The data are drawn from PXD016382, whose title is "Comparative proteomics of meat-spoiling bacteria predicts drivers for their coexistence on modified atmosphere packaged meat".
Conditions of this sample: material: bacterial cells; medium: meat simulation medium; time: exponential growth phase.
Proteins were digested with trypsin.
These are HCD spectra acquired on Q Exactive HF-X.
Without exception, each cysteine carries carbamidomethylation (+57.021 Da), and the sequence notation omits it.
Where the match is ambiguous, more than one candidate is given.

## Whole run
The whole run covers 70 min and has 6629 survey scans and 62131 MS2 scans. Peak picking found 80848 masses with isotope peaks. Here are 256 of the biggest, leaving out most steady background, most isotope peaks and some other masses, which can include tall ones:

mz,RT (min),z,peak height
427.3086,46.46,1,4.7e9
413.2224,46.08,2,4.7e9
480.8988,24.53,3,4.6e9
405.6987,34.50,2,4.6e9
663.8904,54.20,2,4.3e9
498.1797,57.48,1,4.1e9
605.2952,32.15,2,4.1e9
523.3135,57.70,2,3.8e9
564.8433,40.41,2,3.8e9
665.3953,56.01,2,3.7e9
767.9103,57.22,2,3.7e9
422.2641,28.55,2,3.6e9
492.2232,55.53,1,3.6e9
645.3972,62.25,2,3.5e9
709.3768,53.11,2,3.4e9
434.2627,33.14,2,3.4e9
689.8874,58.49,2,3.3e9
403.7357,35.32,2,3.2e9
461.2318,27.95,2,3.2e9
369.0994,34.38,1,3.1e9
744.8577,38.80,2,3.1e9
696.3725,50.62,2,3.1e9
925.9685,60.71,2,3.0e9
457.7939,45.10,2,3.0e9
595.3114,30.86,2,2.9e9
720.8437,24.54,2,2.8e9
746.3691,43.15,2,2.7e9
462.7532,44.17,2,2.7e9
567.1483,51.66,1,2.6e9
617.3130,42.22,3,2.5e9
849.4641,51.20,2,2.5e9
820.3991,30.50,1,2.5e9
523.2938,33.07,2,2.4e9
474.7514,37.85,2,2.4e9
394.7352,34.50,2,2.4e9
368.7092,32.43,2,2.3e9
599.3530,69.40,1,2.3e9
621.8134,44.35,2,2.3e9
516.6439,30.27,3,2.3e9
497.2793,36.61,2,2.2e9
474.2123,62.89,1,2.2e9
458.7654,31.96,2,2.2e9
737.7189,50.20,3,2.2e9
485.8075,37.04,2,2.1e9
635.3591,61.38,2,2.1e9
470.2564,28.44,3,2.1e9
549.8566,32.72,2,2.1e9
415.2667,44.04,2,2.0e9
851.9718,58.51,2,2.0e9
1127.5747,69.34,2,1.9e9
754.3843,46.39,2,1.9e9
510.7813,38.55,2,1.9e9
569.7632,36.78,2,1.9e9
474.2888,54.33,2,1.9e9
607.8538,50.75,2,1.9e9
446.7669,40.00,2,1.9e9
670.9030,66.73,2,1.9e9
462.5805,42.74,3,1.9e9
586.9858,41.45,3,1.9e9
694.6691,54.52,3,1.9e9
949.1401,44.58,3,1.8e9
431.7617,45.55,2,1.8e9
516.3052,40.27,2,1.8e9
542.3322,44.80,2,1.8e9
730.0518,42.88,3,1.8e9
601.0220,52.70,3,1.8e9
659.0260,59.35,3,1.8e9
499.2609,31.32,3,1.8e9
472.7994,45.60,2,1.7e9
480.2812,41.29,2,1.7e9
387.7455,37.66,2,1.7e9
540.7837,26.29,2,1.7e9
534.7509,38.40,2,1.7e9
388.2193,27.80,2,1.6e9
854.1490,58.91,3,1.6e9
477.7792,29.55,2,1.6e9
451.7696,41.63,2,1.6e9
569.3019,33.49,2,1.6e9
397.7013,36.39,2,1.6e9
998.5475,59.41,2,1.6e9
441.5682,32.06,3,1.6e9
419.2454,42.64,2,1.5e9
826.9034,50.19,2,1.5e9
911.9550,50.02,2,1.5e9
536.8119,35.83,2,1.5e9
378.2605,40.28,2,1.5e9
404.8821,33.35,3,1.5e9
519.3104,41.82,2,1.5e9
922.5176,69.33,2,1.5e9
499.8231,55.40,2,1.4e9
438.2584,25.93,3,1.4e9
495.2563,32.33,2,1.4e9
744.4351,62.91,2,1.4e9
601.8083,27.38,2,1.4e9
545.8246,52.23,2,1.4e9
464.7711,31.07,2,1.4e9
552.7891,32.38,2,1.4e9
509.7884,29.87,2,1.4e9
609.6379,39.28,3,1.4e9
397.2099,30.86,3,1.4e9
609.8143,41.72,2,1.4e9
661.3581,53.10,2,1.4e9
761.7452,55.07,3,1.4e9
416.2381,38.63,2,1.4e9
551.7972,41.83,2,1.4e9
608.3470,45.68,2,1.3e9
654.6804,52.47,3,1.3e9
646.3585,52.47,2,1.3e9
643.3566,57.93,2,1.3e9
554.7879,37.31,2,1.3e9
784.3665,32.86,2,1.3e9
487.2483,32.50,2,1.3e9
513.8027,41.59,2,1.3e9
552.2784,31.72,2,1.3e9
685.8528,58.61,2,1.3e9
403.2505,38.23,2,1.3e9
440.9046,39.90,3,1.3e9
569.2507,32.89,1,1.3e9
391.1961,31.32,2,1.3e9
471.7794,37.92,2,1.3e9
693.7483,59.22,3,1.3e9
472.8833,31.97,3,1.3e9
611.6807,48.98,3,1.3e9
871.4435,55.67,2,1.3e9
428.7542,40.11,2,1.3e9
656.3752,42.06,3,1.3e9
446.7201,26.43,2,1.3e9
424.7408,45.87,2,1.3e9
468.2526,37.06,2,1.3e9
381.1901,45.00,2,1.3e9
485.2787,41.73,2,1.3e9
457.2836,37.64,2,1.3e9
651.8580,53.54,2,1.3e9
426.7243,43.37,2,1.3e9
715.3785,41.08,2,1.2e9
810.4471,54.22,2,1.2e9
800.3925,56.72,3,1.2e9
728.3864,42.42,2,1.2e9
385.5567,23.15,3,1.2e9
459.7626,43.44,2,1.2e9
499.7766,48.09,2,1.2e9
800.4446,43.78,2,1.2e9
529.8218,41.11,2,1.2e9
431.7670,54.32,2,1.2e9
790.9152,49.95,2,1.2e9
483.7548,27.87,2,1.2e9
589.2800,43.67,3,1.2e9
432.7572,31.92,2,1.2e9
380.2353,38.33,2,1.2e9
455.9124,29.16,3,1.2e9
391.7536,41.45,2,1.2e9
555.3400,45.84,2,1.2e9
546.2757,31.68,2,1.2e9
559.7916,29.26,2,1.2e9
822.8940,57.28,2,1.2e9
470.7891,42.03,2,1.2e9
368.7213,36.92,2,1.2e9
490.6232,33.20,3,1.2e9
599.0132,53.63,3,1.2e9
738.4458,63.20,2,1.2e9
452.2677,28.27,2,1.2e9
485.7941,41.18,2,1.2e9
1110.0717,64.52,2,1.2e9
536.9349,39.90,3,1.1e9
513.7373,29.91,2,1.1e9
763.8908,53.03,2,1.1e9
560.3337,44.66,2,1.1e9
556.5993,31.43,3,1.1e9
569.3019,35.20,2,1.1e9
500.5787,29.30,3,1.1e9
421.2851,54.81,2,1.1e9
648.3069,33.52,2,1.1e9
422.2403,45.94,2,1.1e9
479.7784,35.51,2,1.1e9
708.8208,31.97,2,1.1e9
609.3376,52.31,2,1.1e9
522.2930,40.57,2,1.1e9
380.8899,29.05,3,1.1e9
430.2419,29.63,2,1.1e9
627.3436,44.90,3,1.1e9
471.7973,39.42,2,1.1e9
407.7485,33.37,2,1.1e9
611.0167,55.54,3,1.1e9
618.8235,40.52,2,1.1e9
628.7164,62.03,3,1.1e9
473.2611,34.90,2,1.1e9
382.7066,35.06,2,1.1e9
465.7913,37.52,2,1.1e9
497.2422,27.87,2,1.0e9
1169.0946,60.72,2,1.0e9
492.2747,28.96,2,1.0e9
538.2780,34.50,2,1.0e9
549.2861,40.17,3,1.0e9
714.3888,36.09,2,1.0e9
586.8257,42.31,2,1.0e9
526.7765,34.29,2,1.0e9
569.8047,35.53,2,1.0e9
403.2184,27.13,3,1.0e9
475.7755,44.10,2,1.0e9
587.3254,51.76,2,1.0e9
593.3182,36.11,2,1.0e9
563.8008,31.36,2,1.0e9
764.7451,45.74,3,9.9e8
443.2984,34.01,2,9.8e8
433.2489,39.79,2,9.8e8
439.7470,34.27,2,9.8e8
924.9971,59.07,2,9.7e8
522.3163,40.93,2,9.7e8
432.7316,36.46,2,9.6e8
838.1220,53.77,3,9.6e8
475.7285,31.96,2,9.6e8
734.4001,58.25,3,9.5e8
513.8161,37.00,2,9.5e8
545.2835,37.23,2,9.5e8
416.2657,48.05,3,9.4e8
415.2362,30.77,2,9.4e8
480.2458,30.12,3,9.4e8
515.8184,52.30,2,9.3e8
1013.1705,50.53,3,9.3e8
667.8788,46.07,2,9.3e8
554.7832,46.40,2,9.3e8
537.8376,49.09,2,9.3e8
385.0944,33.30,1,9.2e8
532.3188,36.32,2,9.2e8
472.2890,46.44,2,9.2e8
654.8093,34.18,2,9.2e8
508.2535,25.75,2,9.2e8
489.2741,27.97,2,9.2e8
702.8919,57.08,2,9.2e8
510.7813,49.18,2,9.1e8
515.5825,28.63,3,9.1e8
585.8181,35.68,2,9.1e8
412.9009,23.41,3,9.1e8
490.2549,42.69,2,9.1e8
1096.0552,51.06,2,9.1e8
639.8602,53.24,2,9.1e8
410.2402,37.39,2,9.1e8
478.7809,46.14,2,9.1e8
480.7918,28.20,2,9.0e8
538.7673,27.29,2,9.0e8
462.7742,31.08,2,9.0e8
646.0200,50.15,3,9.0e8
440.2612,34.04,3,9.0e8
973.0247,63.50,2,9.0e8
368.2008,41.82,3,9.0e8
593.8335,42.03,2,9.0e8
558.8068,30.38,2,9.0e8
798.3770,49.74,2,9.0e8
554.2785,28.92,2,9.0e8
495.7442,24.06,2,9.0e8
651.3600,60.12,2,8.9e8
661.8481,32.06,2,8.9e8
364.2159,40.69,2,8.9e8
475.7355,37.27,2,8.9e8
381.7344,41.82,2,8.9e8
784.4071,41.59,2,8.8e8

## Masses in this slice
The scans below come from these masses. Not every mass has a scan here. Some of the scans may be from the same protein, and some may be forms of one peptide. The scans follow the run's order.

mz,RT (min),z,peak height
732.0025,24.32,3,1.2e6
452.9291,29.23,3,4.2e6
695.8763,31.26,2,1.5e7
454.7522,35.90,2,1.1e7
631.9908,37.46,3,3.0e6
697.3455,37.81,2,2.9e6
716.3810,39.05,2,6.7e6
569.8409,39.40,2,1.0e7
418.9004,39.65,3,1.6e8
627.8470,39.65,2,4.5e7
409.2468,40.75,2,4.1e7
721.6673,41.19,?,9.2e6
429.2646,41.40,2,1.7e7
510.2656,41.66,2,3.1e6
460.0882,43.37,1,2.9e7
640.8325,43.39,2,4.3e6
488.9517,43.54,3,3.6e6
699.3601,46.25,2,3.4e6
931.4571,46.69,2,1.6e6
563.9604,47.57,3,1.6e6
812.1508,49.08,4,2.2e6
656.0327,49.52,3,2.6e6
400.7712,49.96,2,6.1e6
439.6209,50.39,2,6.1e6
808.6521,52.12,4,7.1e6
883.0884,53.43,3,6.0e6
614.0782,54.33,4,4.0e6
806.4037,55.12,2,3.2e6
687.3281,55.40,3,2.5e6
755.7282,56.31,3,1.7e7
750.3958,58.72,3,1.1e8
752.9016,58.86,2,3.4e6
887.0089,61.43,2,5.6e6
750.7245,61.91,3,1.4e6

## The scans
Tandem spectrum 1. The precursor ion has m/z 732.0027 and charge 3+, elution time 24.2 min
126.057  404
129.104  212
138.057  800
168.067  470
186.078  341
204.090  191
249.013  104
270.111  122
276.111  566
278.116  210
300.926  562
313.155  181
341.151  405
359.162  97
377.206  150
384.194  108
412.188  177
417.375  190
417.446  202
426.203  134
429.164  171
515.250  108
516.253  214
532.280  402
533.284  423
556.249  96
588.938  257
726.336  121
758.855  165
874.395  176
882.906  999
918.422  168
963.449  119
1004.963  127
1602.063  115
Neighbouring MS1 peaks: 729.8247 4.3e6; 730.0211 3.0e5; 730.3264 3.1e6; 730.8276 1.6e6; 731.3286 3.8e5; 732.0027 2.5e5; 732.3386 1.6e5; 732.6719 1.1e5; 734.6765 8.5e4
Matched peaks: none made
Rank 1: unidentified

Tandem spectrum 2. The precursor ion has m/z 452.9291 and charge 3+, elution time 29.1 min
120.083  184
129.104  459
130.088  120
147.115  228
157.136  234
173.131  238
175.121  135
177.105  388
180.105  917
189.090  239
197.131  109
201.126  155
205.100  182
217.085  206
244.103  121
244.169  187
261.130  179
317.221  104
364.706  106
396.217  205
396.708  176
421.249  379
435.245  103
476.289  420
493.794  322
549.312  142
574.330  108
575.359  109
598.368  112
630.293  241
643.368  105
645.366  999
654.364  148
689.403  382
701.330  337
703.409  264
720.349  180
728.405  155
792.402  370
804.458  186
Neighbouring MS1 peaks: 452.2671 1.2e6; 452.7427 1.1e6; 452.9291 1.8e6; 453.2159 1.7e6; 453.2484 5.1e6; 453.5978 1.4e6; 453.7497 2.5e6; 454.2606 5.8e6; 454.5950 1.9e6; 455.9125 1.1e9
Matched peaks: 493.794 (y8++); 147.115 (y1); 244.169 (y2); 549.312 (y9-H2O++); 130.088 (y1-NH3); 643.368 (y11++)
Rank 1: AGIEPYKPKEPK
ID confidence: 0.90

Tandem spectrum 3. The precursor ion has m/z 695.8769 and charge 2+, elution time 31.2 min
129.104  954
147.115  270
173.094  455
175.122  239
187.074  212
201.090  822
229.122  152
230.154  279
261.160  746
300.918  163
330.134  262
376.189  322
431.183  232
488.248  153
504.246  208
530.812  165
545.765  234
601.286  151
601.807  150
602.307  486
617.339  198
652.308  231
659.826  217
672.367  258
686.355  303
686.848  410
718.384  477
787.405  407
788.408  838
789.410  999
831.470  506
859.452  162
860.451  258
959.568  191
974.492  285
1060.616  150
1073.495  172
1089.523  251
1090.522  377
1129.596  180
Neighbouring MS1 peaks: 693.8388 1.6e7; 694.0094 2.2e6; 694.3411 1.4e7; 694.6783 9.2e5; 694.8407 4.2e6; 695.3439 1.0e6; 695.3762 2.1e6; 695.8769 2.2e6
Matched peaks: 129.104 (y1-H2O); 201.090 (b2); 261.160 (y2); 831.470 (y7); 718.384 (y6); 173.094 (a2); 376.189 (y3); 230.154 (internal TK); 147.115 (y1); 330.134 (b3); 672.367 (b6); 431.183 (b4); 504.246 (y4); 617.339 (y5); 959.568 (y8); 1129.596 (b10); 530.812 (y9++); 1060.616 (y9)
Rank 1: AEETKLTLQDNK isolated at M+1
ID confidence: 0.99

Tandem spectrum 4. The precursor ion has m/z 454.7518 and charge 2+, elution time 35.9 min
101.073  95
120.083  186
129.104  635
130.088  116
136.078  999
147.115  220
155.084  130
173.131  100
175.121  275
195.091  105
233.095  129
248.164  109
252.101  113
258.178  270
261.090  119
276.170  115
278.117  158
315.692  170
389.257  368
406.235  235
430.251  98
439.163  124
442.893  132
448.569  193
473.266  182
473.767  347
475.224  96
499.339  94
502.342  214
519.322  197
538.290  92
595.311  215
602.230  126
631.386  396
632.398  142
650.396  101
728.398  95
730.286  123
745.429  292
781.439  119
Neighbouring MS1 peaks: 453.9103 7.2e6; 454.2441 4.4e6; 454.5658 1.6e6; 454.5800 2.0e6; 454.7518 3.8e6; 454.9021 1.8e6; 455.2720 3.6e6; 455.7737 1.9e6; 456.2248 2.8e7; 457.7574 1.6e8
Matched peaks: 136.078 (immonium Y); 631.386 (y5); 389.257 (y3); 745.429 (y6); 175.121 (y1); 502.342 (y4); 278.117 (b2); 261.090 (b2-NH3); 276.170 (y2); 728.398 (y6-NH3)
Rank 1: YNEILTR
ID confidence: 0.99
Looks chimeric with: GHEDYQIIGTTK, charge 3, m/z 454.57; its peaks: 147.115 (y1); 195.091 (b2); 248.164 (y2); 406.235 (y4); 439.163 (b4); 519.322 (y5); 602.230 (b5); 730.286 (b6)

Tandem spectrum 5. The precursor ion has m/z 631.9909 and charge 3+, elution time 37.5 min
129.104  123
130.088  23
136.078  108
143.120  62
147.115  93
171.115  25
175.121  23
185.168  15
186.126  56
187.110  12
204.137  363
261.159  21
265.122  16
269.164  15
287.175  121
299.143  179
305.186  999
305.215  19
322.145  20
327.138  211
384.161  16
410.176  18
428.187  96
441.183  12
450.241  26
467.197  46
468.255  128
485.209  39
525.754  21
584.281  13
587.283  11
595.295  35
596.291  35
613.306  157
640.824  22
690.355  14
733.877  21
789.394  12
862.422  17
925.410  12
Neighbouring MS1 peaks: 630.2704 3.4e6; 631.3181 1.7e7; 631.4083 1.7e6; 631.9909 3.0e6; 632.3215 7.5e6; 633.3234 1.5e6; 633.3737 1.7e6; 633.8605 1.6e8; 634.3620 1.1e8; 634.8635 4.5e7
Matched peaks: 136.078 (immonium Y); 143.120 (a2); 595.295 (y4); 171.115 (b2); 175.121 (y1); 640.824 (y10++); 733.877 (y12++); 862.422 (y14++); 690.355 (y11++); 584.281 (y9++); 925.410 (y7); 789.394 (y13-NH3++)
Rank 1: GIEQSVLNKDQSQYER
ID confidence: 0.90

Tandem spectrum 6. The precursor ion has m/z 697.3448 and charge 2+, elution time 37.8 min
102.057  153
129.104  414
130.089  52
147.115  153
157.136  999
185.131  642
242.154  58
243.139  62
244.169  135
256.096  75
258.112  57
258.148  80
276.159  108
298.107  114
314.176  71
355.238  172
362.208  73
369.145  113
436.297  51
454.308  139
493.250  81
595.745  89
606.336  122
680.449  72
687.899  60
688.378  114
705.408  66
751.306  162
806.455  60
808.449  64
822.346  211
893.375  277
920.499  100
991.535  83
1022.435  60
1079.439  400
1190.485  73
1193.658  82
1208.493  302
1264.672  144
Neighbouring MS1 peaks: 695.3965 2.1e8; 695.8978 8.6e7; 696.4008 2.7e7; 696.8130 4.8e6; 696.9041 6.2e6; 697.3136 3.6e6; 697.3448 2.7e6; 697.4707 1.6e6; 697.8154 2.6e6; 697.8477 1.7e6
Matched peaks: 129.104 (y1-H2O); 147.115 (y1); 102.057 (immonium E); 606.336 (y5); 688.378 (y6-NH3); 920.499 (y8); 991.535 (y9); 493.250 (y4); 256.096 (b3-H2O); 362.208 (y3); 705.408 (y6); 806.455 (y7); 130.089 (y1-NH3)
Rank 1: GSEEANTVLMNTK
ID confidence: 0.99

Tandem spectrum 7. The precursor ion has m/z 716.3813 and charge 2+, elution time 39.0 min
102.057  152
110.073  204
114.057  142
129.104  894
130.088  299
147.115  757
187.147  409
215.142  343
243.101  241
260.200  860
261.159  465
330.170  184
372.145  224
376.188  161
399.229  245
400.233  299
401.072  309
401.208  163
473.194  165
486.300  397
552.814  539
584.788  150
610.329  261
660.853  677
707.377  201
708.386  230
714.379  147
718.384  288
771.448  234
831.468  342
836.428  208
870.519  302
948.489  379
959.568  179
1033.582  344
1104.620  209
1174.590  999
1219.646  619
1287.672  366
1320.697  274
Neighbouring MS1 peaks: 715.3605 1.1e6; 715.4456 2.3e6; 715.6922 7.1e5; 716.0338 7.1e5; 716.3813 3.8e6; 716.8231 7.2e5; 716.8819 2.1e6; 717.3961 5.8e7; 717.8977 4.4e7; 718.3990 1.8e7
Matched peaks: 129.104 (y1-H2O); 147.115 (y1); 261.159 (y2); 831.468 (y7); 130.088 (y1-NH3); 718.384 (y6); 243.101 (b2); 372.145 (b3); 707.377 (prec-H2O++); 959.568 (y8); 473.194 (b4); 376.188 (y3); 102.057 (immonium E); 714.379 (b6); 114.057 (b1)
Rank 1: [Acetyl]-AEETKLTLQDNK
ID confidence: 0.99

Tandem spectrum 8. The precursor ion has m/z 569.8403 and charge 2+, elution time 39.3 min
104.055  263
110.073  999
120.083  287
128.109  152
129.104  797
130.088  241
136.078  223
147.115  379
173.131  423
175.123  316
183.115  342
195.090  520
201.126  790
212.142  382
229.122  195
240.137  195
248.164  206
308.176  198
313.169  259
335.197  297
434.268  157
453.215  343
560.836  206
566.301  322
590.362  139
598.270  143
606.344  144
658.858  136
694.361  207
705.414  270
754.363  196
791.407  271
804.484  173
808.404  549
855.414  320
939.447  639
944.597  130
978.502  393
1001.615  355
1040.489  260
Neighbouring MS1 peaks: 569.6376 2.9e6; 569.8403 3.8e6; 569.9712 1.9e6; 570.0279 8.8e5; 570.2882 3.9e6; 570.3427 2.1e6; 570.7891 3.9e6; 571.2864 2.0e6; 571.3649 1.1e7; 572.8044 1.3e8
Matched peaks: 110.073 (immonium H); 129.104 (y1-H2O); 195.090 (b2); 147.115 (y1); 1001.615 (y10); 335.197 (y3); 705.414 (b7); 130.088 (y1-NH3); 248.164 (y2); 560.836 (prec-H2O++); 308.176 (b3); 804.484 (b8); 434.268 (y4); 606.344 (b6); 590.362 (y6); 944.597 (y9)
Rank 1: HGIQLGVVSTK
ID confidence: 0.99

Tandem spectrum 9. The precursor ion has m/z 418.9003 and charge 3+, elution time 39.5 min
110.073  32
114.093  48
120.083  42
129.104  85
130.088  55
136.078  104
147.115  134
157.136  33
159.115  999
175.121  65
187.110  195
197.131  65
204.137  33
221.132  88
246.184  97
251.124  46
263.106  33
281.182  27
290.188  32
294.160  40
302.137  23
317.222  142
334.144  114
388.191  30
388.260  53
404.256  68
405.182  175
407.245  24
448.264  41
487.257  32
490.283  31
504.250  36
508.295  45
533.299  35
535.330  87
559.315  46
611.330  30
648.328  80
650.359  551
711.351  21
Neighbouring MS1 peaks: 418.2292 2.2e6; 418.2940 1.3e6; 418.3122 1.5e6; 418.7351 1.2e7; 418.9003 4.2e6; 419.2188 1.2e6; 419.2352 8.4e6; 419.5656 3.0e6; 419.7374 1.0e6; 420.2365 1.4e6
Matched peaks: 159.115 (y3++); 317.222 (y3); 147.115 (y1); 129.104 (a2); 648.328 (y6); 404.256 (y4); 130.088 (y1-NH3); 508.295 (b5); 294.160 (b3); 533.299 (y5); 110.073 (immonium H); 490.283 (b5-H2O); 407.245 (b4)
Rank 1: GVHLTVDESGLK
ID confidence: 0.99

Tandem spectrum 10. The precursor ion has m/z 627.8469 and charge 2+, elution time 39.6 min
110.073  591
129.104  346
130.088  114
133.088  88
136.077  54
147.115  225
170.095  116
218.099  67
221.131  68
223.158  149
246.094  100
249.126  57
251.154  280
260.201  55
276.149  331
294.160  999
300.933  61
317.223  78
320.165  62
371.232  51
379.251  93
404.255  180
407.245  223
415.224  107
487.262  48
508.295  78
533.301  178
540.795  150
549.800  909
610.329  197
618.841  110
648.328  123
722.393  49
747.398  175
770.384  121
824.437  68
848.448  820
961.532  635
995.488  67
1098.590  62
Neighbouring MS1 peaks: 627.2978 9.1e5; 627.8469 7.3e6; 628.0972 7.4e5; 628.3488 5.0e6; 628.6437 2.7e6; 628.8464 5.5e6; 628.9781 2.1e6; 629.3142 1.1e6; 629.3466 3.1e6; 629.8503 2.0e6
The same neutral mass as scan 9, in a different charge state and at about the same time. Recurring here: scan 9's b3, b4, b5, y1, y3, y4, y5 and y6.
Matched peaks: 294.160 (b3); 549.800 (y10++); 848.448 (y8); 961.532 (y9); 110.073 (immonium H); 129.104 (a2); 276.149 (b3-H2O); 251.154 (internal HL); 147.115 (y1); 407.245 (b4); 404.255 (y4); 533.301 (y5); 747.398 (y7); 540.795 (y10-H2O++); 223.158 (internal HL-CO); 648.328 (y6); 130.088 (y1-NH3); 618.841 (prec-H2O++); 379.251 (a4); 317.223 (y3); 508.295 (b5); 995.488 (b10); 1098.590 (y10); 260.201 (y2); 722.393 (b7)
Rank 1: GVHLTVDESGLK
ID confidence: 0.99

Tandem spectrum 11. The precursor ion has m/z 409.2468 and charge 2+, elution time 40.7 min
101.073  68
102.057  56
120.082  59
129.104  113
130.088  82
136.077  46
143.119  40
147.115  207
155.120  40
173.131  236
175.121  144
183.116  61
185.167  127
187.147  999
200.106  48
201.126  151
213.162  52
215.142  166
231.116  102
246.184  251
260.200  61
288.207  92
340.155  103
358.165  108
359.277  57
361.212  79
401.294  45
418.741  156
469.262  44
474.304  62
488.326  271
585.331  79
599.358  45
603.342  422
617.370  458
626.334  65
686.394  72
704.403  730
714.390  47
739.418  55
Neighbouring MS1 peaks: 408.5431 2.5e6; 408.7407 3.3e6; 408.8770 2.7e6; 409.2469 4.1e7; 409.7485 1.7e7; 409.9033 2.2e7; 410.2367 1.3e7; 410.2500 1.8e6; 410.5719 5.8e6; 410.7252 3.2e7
Matched peaks: 704.403 (y6); 617.370 (y5); 488.326 (y4); 173.131 (a2); 201.126 (b2); 175.121 (y1); 288.207 (y2); 686.394 (y6-H2O); 183.116 (b2-H2O); 102.057 (immonium E); 401.294 (y3); 599.358 (y5-H2O)
Rank 1: LSESLLR
ID confidence: 0.90

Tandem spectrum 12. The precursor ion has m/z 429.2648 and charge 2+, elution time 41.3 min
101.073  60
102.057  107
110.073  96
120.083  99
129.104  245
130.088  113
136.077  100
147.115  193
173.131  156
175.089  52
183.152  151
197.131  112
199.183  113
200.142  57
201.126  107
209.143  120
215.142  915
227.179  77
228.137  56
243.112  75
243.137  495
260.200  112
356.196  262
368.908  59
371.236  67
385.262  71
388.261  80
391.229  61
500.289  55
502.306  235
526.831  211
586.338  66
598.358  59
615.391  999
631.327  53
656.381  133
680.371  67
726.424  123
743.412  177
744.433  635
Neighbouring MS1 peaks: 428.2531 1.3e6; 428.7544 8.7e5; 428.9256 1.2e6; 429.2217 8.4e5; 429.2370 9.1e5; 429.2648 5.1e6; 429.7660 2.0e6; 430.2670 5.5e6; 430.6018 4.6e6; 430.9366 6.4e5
Matched peaks: 615.391 (y5); 215.142 (a2); 744.433 (y6); 243.137 (b2); 356.196 (internal LNQ); 129.104 (y1-H2O); 502.306 (y4); 147.115 (y1); 726.424 (y6-H2O); 130.088 (y1-NH3); 260.200 (y2); 102.057 (immonium E); 388.261 (y3); 243.112 (internal NQ); 371.236 (y3-NH3); 101.073 (immonium Q); 598.358 (y5-NH3); 200.142 (internal LN-CO); 228.137 (internal LN)
Rank 1: LELNQLK
ID confidence: 0.95

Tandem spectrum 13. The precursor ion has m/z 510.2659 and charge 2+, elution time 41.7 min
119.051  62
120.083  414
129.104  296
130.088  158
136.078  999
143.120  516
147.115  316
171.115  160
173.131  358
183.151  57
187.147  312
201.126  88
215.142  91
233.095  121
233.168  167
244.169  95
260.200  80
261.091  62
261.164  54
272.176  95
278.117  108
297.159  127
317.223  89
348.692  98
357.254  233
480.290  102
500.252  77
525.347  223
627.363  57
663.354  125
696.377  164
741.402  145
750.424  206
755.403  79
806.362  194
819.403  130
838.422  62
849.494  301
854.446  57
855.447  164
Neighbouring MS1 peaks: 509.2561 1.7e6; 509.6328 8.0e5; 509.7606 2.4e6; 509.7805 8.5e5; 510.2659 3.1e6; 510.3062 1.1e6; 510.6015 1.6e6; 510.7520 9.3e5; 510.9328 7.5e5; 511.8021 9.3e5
Matched peaks: 136.078 (immonium Y); 120.083 (immonium F); 147.115 (y1); 129.104 (y1-H2O); 855.447 (y7); 130.088 (y1-NH3); 741.402 (y6); 278.117 (b2); 480.290 (y4); 317.223 (y3); 260.200 (y2); 261.091 (b2-NH3); 838.422 (y7-NH3); 627.363 (y5)
Rank 1: YNNFYGIK isolated at M+1
ID confidence: 0.90

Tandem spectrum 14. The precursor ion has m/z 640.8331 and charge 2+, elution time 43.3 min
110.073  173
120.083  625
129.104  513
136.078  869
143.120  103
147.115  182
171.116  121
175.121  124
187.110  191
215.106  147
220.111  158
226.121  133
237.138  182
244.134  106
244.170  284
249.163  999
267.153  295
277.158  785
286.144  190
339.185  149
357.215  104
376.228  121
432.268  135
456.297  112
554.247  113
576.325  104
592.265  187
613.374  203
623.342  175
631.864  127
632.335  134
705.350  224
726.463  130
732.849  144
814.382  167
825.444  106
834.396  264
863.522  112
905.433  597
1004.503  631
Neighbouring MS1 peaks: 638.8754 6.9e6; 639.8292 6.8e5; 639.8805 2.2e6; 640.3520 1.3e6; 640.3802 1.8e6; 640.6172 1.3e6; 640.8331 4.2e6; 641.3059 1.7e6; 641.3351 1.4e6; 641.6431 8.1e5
Matched peaks: 249.163 (a2); 136.078 (immonium Y); 277.158 (b2); 1004.503 (y9); 905.433 (y8); 129.104 (y1-H2O); 834.396 (y7); 705.350 (y6); 592.265 (y5); 147.115 (y1); 376.228 (b3); 171.116 (internal VA); 143.120 (internal VA-CO)
Rank 1: YLVAELSNDEK
ID confidence: 0.95
Looks chimeric with: DVAMHIAAINPK, charge 2, m/z 640.36; its peaks: 215.106 (b2); 244.170 (y2); 286.144 (b3); 554.247 (b5); 613.374 (y6); 726.463 (y7); 863.522 (y8)

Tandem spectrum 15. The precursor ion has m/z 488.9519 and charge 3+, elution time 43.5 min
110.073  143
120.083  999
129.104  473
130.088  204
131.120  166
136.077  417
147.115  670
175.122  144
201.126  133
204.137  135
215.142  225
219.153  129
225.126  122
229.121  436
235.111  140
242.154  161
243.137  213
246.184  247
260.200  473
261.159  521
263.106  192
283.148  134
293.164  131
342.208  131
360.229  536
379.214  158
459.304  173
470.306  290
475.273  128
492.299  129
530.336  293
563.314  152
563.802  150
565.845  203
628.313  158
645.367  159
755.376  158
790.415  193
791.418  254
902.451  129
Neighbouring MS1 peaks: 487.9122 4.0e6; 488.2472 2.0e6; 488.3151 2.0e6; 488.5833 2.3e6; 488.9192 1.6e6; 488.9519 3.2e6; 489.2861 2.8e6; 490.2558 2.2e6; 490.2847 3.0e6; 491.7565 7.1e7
Matched peaks: 147.115 (y1); 360.229 (y4); 261.159 (y3); 129.104 (y1-H2O); 530.336 (y6); 130.088 (y1-NH3); 459.304 (y5); 242.154 (b2); 645.367 (y7); 379.214 (b3); 110.073 (immonium H); 204.137 (y2); 492.299 (b4); 475.273 (b4-NH3); 225.126 (b2-NH3)
Rank 1: QLHIINTDAVVGGK
ID confidence: 0.99

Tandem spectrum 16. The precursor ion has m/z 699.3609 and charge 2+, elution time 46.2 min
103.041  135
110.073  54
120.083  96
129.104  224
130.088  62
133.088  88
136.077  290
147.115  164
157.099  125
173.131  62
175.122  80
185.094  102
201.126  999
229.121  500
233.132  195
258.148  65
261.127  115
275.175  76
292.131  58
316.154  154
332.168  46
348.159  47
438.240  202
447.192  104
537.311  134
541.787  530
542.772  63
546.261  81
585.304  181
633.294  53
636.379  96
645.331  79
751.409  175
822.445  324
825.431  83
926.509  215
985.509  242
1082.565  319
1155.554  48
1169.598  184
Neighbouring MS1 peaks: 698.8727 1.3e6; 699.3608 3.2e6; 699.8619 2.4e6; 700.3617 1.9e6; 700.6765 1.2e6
Matched peaks: 201.126 (a2); 541.787 (y9++); 229.121 (b2); 822.445 (y7); 1082.565 (y9); 136.077 (immonium Y); 985.509 (y8); 129.104 (y1-H2O); 438.240 (y3); 233.132 (internal PY-CO); 1169.598 (y10); 585.304 (y10++); 751.409 (y6); 147.115 (y1); 316.154 (b3); 537.311 (y4); 157.099 (internal SP-CO); 261.127 (internal PY); 447.192 (internal PYAD); 185.094 (internal SP); 636.379 (y5); 546.261 (internal PYADV); 645.331 (internal PYADVV); 275.175 (y2); 258.148 (y2-NH3); 130.088 (y1-NH3); 292.131 (internal YQ); 348.159 (internal SPY)
Rank 1: DISPYADVVYQK
ID confidence: 0.99

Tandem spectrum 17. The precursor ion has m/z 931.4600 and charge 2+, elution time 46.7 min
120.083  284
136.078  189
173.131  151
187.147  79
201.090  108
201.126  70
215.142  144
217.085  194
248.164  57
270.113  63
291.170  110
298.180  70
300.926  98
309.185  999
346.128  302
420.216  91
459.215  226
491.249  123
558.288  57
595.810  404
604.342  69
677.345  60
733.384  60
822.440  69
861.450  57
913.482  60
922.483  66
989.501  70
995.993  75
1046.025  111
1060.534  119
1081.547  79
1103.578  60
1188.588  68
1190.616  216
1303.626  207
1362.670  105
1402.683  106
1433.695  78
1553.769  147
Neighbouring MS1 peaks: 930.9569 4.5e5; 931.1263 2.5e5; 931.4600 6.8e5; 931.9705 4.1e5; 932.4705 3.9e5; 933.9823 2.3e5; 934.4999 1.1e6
Matched peaks: 346.128 (b3); 459.215 (b4); 1303.626 (y12); 217.085 (b2); 491.249 (y5); 1060.534 (y10); 291.170 (y3); 1402.683 (y13); 420.216 (y4); 989.501 (y9); 604.342 (y6); 1188.588 (y11); 733.384 (y7); 558.288 (b5); 861.450 (y8)
Rank 1: SEELVDQAQQEIAESGK isolated at M+1
ID confidence: 0.99

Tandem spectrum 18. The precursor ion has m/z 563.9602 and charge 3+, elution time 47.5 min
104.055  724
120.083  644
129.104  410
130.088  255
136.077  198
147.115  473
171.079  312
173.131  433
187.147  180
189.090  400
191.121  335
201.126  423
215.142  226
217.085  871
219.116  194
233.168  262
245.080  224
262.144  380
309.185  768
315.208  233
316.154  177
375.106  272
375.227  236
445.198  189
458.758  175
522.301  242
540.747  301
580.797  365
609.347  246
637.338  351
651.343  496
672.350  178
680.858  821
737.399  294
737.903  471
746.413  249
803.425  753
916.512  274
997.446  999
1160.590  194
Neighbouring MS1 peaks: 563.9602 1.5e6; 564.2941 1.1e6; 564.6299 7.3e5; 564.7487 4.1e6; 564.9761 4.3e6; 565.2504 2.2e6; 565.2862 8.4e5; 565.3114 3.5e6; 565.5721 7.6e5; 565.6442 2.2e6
Matched peaks: 217.085 (b2); 680.858 (y12++); 803.425 (y7); 737.903 (y13++ 13C); 189.090 (a2); 580.797 (y10++); 637.338 (y11++); 737.399 (y13++); 916.512 (y8); 746.413 (y6); 609.347 (y5); 136.077 (immonium Y); 1160.590 (y10); 445.198 (internal SIDE); 672.350 (y12-NH3++); 316.154 (internal DIS); 458.758 (y8++)
Rank 1: TDISIDEIGHATVYR
ID confidence: 0.99

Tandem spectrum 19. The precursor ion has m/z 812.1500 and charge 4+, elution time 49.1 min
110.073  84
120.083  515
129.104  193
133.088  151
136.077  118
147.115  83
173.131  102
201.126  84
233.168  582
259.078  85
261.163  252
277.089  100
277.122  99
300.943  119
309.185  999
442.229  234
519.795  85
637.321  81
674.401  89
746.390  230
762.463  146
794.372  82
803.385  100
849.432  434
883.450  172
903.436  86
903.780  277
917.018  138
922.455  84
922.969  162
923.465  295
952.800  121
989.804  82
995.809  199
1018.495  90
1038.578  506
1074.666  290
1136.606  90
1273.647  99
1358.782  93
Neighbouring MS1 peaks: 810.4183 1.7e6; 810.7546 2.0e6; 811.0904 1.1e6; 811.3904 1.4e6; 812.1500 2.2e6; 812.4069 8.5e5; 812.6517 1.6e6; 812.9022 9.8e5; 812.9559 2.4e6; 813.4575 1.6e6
Matched peaks: 233.168 (a2); 120.083 (immonium F); 849.432 (y23+++); 903.780 (y24+++); 261.163 (b2); 442.229 (y8++); 746.390 (y7); 995.809 (y26+++); 883.450 (y8); 952.800 (y25+++); 136.077 (immonium Y); 173.131 (internal VT-CO); 277.089 (internal EM[Oxidation]); 1273.647 (y23++); 903.436 (y16++); 259.078 (internal EM[Oxidation]-H2O); 110.073 (immonium H); 201.126 (internal VT)
Rank 1: FLEM[Oxidation]YPEVSVTKDEDTVSYIHGATVENR
ID confidence: 0.90

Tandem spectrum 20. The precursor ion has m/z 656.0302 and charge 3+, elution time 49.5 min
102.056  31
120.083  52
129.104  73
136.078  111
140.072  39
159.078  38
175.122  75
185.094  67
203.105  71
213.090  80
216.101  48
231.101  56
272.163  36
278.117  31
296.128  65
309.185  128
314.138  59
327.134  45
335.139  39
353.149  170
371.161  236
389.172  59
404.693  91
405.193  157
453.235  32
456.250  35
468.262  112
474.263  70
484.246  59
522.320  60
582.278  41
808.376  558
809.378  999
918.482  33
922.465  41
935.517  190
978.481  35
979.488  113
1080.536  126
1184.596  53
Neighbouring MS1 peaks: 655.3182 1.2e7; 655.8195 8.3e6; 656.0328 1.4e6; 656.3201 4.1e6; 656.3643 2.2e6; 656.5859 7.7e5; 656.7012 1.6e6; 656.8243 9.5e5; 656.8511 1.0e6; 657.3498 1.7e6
Matched peaks: 935.517 (y8); 468.262 (y8++); 136.078 (immonium Y); 175.122 (y1); 522.320 (y4); 216.101 (b2); 327.134 (b3-NH3); 918.482 (b8)
Rank 1: SQQQLLGYIPNTTPIHR
ID confidence: 0.90
Looks chimeric with: ETTGLPEEFMR, charge 2, m/z 655.32; its peaks: 231.101 (b2); 389.172 (b4); 453.235 (y3); 582.278 (y4); 808.376 (y6); 978.481 (y8)

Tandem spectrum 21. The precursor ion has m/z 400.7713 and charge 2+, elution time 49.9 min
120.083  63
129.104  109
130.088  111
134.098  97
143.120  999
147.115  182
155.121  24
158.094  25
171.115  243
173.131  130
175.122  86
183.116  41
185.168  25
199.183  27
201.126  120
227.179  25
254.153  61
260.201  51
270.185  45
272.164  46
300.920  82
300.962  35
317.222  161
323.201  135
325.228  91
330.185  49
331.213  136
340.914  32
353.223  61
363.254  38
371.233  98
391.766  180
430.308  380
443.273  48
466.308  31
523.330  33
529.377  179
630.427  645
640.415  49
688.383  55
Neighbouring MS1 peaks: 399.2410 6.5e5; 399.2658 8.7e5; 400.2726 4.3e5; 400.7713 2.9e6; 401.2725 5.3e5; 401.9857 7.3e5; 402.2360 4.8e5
Matched peaks: 143.120 (a2); 630.427 (y6); 430.308 (y4); 171.115 (b2); 147.115 (y1); 391.766 (prec-H2O++); 529.377 (y5); 317.222 (y3); 173.131 (internal TV-CO); 201.126 (internal TV); 130.088 (y1-NH3); 129.104 (y1-H2O); 371.233 (b4); 254.153 (b3-H2O); 353.223 (b4-H2O); 260.201 (y2); 272.164 (b3); 270.185 (internal VLG); 183.116 (internal TV-H2O); 363.254 (y7-H2O++); 523.330 (b6-H2O); 466.308 (b5-H2O)
Rank 1: GLTVLGIK
ID confidence: 0.99

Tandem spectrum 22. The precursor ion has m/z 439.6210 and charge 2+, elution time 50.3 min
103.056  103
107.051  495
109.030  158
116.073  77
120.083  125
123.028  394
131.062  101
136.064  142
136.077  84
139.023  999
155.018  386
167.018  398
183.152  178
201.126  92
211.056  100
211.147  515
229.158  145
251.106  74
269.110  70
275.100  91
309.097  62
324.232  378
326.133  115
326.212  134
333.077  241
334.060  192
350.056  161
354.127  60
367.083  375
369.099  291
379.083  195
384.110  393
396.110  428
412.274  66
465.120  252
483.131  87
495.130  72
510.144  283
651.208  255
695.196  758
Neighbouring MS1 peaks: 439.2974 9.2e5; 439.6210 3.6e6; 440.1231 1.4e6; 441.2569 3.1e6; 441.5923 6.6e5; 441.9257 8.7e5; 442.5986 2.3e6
Matched peaks: none made
Rank 1: none found

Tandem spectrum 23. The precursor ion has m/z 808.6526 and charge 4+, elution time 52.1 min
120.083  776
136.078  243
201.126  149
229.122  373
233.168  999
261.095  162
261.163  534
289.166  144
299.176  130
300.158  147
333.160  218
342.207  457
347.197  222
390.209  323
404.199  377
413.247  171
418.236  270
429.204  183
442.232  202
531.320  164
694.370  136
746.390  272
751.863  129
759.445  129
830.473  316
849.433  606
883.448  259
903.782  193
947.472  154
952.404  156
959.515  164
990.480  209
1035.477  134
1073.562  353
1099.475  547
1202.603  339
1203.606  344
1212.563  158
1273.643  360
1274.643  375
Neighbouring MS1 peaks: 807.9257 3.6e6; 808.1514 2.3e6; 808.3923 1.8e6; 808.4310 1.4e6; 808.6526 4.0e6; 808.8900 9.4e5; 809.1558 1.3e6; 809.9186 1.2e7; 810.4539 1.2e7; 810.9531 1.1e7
Matched peaks: 233.168 (a2); 120.083 (immonium F); 849.433 (y23+++); 261.163 (b2); 229.122 (internal EV); 1273.643 (y23++); 390.209 (b3); 746.390 (y7); 883.448 (y8); 136.078 (immonium Y); 990.480 (y26+++); 442.232 (y8++); 903.782 (y24+++); 261.095 (internal EM); 947.472 (y25+++); 201.126 (internal VT); 289.166 (y2)
Rank 1: FLEMYPEVSVTKDEDTVSYIHGATVENR isolated at M+2
ID confidence: 0.90

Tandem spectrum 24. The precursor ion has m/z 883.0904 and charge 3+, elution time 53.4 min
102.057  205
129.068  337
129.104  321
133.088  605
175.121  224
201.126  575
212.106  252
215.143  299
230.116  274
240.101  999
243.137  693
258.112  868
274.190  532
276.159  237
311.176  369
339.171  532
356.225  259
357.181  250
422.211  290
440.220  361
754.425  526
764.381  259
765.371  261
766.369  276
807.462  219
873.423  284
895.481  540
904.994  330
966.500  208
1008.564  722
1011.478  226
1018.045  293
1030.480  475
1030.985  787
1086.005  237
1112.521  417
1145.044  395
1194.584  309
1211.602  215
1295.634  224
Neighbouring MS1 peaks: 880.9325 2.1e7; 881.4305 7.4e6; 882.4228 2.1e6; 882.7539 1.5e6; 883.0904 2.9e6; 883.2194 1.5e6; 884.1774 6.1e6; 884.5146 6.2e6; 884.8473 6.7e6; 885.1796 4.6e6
Matched peaks: 240.101 (b2-H2O); 258.112 (b2); 1030.985 (y17++ 13C); 339.171 (b3-H2O); 1030.480 (y17++); 1112.521 (y9); 1145.044 (y19++); 440.220 (b4-H2O); 1194.584 (y20++); 230.116 (a2); 357.181 (b3); 1086.005 (y18-NH3++); 276.159 (y2); 1011.478 (y8); 1211.602 (y10); 102.057 (a1)
Rank 1: EQVTQSEEFNELVTSEFDEKKE isolated at M+2
ID confidence: 0.90

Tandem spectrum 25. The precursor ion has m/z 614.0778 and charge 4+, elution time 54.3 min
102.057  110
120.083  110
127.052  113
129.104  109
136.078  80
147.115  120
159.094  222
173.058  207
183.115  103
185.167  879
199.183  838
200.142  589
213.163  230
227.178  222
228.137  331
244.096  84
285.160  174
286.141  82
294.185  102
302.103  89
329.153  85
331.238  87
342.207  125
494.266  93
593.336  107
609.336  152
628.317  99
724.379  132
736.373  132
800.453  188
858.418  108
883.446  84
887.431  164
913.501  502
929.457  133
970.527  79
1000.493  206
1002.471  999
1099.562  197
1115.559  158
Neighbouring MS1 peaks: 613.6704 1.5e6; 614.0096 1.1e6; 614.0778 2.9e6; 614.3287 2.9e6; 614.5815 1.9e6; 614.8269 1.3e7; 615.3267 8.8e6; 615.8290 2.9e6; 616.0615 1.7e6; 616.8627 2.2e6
Matched peaks: 185.167 (a2); 200.142 (y2-H2O); 913.501 (y16++); 213.163 (b2); 800.453 (y14++); 609.336 (y16+++); 147.115 (y1); 102.057 (immonium E); 120.083 (immonium F); 129.104 (y1-H2O); 302.103 (internal GDE); 331.238 (y3); 883.446 (b16++); 286.141 (internal IGD); 970.527 (y17++)
Rank 1: VIGDENPESFLHIDKAEIDLAK
ID confidence: 0.90
Looks chimeric with: IIDYMVAEFK, charge 2, m/z 614.83; its peaks: 227.178 (b2); 294.185 (y2); 342.207 (b3); 494.266 (y4); 593.336 (y5); 724.379 (y6); 1002.471 (y8); 1115.559 (y9)

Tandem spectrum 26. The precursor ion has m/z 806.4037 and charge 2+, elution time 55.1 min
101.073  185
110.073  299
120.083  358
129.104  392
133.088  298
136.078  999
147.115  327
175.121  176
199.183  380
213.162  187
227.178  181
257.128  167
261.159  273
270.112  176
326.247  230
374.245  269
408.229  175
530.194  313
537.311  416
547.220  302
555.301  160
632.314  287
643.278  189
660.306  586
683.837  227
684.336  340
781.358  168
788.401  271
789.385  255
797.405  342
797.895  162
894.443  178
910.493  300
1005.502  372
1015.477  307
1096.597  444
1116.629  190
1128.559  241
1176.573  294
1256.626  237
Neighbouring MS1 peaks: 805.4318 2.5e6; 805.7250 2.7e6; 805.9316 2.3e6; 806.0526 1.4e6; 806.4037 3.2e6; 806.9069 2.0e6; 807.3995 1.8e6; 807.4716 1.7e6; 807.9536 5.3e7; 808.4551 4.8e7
Matched peaks: 136.078 (immonium Y); 129.104 (y1-H2O); 120.083 (immonium F); 797.405 (prec-H2O++); 147.115 (y1); 110.073 (immonium H); 261.159 (y2); 1116.629 (y9); 894.443 (b8); 408.229 (y3); 781.358 (b7); 797.895 (prec-NH3++); 555.301 (y4)
Rank 1: NDEHSVVLYFFNK
ID confidence: 0.99

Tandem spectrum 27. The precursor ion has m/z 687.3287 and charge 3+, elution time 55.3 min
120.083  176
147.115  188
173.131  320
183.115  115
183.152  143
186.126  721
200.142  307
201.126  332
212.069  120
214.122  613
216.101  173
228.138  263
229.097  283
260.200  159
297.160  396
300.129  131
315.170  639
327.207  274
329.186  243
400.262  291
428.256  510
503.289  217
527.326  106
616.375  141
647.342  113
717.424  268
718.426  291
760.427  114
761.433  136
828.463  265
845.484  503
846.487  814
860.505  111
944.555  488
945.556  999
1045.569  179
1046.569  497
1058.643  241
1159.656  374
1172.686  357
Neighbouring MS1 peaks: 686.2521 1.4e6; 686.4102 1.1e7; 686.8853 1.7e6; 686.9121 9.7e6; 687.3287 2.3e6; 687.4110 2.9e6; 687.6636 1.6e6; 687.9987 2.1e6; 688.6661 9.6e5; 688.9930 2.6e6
Matched peaks: 229.097 (b2); 147.115 (y1); 120.083 (immonium F); 300.129 (b3); 212.069 (b2-NH3)
Rank 1: NNAPIYDFTSFYDVEHK
ID confidence: 0.60

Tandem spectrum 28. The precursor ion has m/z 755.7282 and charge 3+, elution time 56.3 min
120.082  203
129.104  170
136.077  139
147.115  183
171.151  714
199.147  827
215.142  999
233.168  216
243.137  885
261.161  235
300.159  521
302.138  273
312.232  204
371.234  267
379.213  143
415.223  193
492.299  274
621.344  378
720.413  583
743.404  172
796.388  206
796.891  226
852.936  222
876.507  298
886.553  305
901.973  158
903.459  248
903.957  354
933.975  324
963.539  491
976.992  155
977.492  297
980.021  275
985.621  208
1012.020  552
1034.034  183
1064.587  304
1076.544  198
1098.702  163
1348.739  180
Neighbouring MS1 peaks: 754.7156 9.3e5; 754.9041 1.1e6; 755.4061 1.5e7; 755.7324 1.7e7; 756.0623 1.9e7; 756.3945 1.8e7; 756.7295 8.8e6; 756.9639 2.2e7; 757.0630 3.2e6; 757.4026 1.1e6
Matched peaks: 215.142 (a2); 243.137 (b2); 199.147 (internal VV); 171.151 (internal VV-CO); 720.413 (y6); 1012.020 (y19++); 300.159 (b3); 963.539 (y9); 621.344 (y5); 933.975 (y17++); 1064.587 (y10); 876.507 (y8); 980.021 (y19-CH4SO++); 492.299 (y4); 261.161 (internal LF); 233.168 (internal LF-CO); 120.082 (immonium F); 1076.544 (y20++); 1348.739 (y13); 743.404 (y14++); 901.973 (y17-CH4SO++); 379.213 (y3); 136.077 (immonium Y)
Rank 1: IEGVYAM[Oxidation]HGNLTSGVVELFGR
ID confidence: 0.99

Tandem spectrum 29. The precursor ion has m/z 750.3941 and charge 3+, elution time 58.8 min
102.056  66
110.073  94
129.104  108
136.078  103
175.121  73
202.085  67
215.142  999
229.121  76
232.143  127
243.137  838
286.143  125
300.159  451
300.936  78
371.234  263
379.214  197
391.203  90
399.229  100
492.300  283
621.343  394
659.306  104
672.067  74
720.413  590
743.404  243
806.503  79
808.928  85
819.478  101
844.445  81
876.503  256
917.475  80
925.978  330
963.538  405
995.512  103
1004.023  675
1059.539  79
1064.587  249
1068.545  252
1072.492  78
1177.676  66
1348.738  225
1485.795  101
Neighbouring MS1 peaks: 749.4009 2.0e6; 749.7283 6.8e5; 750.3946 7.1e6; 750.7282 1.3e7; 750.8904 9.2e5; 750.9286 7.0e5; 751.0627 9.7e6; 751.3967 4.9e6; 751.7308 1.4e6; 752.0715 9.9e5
Against scan 28, the neutral mass is about 16.00 Da lighter. The peaks in common include that scan's y4, y5, y6, y8, y9, y10, y13 and y14++. Moved by the same mass, divided by the ion's charge: that scan's y17++ to 925.978, y19++ to 1004.023, y20++ to 1068.545.
Matched peaks: 215.142 (a2); 243.137 (b2); 1004.023 (y19++); 720.413 (y6); 300.159 (b3); 963.538 (y9); 621.343 (y5); 925.978 (y17++); 492.300 (y4); 371.234 (a4); 876.503 (y8); 1068.545 (y20++); 1064.587 (y10); 743.404 (y14++); 1348.738 (y13); 379.214 (y3); 232.143 (y2); 286.143 (internal EGV); 995.512 (y19-NH3++); 136.078 (immonium Y); 819.478 (y7); 1485.795 (y14); 399.229 (b4); 110.073 (immonium H); 391.203 (internal GVYA); 808.928 (y15++); 844.445 (y16++); 1059.539 (y20-H2O++); 1072.492 (b10); 229.121 (internal VE); 175.121 (y1); 1177.676 (y11); 102.056 (immonium E)
Rank 1: IEGVYAMHGNLTSGVVELFGR
ID confidence: 0.99

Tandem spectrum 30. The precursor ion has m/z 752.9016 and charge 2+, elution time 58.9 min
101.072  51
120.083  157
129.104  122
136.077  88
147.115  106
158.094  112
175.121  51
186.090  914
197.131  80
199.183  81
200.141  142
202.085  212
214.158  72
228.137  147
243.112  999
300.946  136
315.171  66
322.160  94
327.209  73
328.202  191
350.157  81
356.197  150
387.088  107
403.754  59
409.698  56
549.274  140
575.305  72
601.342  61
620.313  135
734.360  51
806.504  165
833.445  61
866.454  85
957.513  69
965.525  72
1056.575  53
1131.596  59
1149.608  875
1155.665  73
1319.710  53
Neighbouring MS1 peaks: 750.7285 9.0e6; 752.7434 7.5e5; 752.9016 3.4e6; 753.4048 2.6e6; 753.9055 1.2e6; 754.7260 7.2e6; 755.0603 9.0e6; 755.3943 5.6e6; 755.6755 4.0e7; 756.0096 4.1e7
Matched peaks: 243.112 (b3); 186.090 (b2); 1149.608 (y10); 328.202 (a4); 120.083 (immonium F); 356.197 (b4); 549.274 (y4); 620.313 (y5); 129.104 (y1-H2O); 158.094 (a2); 147.115 (y1); 866.454 (y7); 575.305 (y10++); 965.525 (y8); 601.342 (internal PSVFVA); 1131.596 (y10-H2O); 1319.710 (y12)
Rank 1: NAGIPSVFVAWSEK
ID confidence: 0.99

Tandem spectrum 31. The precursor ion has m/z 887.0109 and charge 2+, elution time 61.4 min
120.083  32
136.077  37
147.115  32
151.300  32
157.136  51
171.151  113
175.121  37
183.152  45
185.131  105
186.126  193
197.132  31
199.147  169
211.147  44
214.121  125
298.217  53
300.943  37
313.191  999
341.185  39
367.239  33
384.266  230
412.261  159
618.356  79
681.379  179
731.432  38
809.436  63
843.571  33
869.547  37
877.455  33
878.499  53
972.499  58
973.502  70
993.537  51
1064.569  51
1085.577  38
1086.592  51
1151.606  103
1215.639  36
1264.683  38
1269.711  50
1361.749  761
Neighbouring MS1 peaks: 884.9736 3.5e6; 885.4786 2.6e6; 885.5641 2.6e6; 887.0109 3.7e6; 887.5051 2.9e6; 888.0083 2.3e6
Matched peaks: 313.191 (b3); 1361.749 (y12); 384.266 (a4); 186.126 (internal VN-CO); 681.379 (y12++); 199.147 (b2); 412.261 (b4); 214.121 (internal VN); 171.151 (a2); 1151.606 (y10); 618.356 (y5); 878.499 (y7); 993.537 (y8); 1064.569 (y9); 183.152 (internal PL-CO); 211.147 (internal PL); 1264.683 (y11); 731.432 (y6); 120.083 (immonium F); 147.115 (y1); 197.132 (internal VP)
Rank 1: VVNVPLSADFITQLEK
ID confidence: 0.90

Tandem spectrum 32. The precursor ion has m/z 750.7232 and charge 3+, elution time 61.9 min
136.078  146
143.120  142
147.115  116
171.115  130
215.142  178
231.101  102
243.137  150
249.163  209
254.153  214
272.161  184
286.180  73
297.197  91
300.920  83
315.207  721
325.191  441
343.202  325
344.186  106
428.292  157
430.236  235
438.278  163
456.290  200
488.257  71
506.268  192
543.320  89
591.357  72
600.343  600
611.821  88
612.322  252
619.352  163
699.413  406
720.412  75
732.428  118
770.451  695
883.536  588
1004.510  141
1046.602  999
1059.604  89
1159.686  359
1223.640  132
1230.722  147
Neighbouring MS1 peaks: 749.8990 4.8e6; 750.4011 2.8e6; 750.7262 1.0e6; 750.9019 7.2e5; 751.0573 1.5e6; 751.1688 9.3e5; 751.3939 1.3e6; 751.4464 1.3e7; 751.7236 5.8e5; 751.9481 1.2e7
Matched peaks: none made
Rank 1: unidentified

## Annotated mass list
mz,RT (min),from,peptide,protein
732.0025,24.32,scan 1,unknown,-
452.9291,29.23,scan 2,AGIEPYKPKEPK,DUF1015 family protein (A0AAW9JYB5)
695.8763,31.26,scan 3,AEETKLTLQDNK isolated at M+1,Asp23/Gls24 family envelope stress response protein (A0AAW9K7S1)
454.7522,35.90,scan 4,YNEILTR,ppaX
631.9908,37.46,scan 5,GIEQSVLNKDQSQYER,Uncharacterized protein (A0AAW9JLP6)
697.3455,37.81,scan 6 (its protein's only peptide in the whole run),GSEEANTVLMNTK,Glycoside hydrolase family 73 protein (A0AAW9JPG3) (rests on one peptide)
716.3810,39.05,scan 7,[Acetyl]-AEETKLTLQDNK,Asp23/Gls24 family envelope stress response protein (A0AAW9K7S1)
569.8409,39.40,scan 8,HGIQLGVVSTK,ppaX
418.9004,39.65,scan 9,GVHLTVDESGLK,Asp23/Gls24 family envelope stress response protein (A0AAW9K7S1)
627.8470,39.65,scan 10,GVHLTVDESGLK,Asp23/Gls24 family envelope stress response protein (A0AAW9K7S1)
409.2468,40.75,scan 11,LSESLLR,-
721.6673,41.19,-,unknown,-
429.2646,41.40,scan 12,LELNQLK,Uncharacterized protein (A0AAW9JLP6)
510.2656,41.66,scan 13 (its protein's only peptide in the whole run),YNNFYGIK isolated at M+1,Glycoside hydrolase family 73 protein (A0AAW9JPG3) (rests on one peptide)
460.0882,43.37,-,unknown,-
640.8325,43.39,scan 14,YLVAELSNDEK,Glycosyltransferase (A0AAW9K3B6)
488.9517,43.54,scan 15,QLHIINTDAVVGGK,Glycosyltransferase (A0AAW9K3B6)
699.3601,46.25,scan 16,DISPYADVVYQK,DUF1015 family protein (A0AAW9JYB5)
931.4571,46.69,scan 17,SEELVDQAQQEIAESGK isolated at M+1,Uncharacterized protein (A0AAW9JLP6)
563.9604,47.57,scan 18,TDISIDEIGHATVYR,EbsA family protein (A0AAW9KED2)
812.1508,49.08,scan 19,FLEM[Oxidation]YPEVSVTKDEDTVSYIHGATVENR,EbsA family protein (A0AAW9KED2)
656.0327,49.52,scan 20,SQQQLLGYIPNTTPIHR,Energy-coupling factor transporter transmembrane component T (A0AAW9JVU4)
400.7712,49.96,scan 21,GLTVLGIK,ppaX
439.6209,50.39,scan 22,unknown,-
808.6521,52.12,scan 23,FLEMYPEVSVTKDEDTVSYIHGATVENR isolated at M+2,EbsA family protein (A0AAW9KED2)
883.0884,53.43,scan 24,EQVTQSEEFNELVTSEFDEKKE isolated at M+2,Uncharacterized protein (A0AAW9JLP6)
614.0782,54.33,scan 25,VIGDENPESFLHIDKAEIDLAK,DUF1015 family protein (A0AAW9JYB5)
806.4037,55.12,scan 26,NDEHSVVLYFFNK,EbsA family protein (A0AAW9KED2)
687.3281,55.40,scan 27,NNAPIYDFTSFYDVEHK (uncertain),"DUF1015 family protein (A0AAW9JYB5), if the peptide is right"
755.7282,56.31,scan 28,IEGVYAM[Oxidation]HGNLTSGVVELFGR,Asp23/Gls24 family envelope stress response protein (A0AAW9K7S1)
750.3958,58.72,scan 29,IEGVYAMHGNLTSGVVELFGR,Asp23/Gls24 family envelope stress response protein (A0AAW9K7S1)
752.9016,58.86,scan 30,NAGIPSVFVAWSEK,ppaX
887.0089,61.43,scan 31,VVNVPLSADFITQLEK,DUF1015 family protein (A0AAW9JYB5)
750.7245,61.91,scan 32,unknown,-

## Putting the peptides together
- Scans 2, 16, 25 and 31: 4 peptides of DUF1015 family protein (RAK27_00850, A0AAW9JYB5). These scans cover residues 35-68, 260-275 and 282-293 of its 415 residues. Scan 27 may belong here too.
- Scans 3, 7, 9, 10, 28 and 29: 3 peptides of Asp23/Gls24 family envelope stress response protein (RAK27_06650, A0AAW9K7S1). These scans cover residues 2-13, 37-57 and 63-74 of its 142 residues.
- Scans 4, 8, 21 and 30: 4 peptides of Pyrophosphatase PpaX (ppaX, A0AAW9K5U3). These scans cover residues 97-122 and 173-186 of its 216 residues.
- Scans 5, 12, 17 and 24: 4 peptides of Uncharacterized protein (RAK27_02155, A0AAW9JLP6). These scans cover residues 42-57, 64-70, 75-91 and 97-118 of its 118 residues.
- Scans 6 and 13: 2 peptides of Glycoside hydrolase family 73 protein (RAK27_00975, A0AAW9JPG3). These scans cover residues 103-123 of its 210 residues.
- Scans 14 and 15: 2 peptides of Glycosyltransferase (RAK27_11120, A0AAW9K3B6). These scans cover residues 109-122 and 156-166 of its 416 residues.
- Scans 18, 19, 23 and 26: 3 peptides of EbsA family protein (RAK27_17725, A0AAW9KED2). These scans cover residues 83-97, 106-118 and 128-155 of its 164 residues.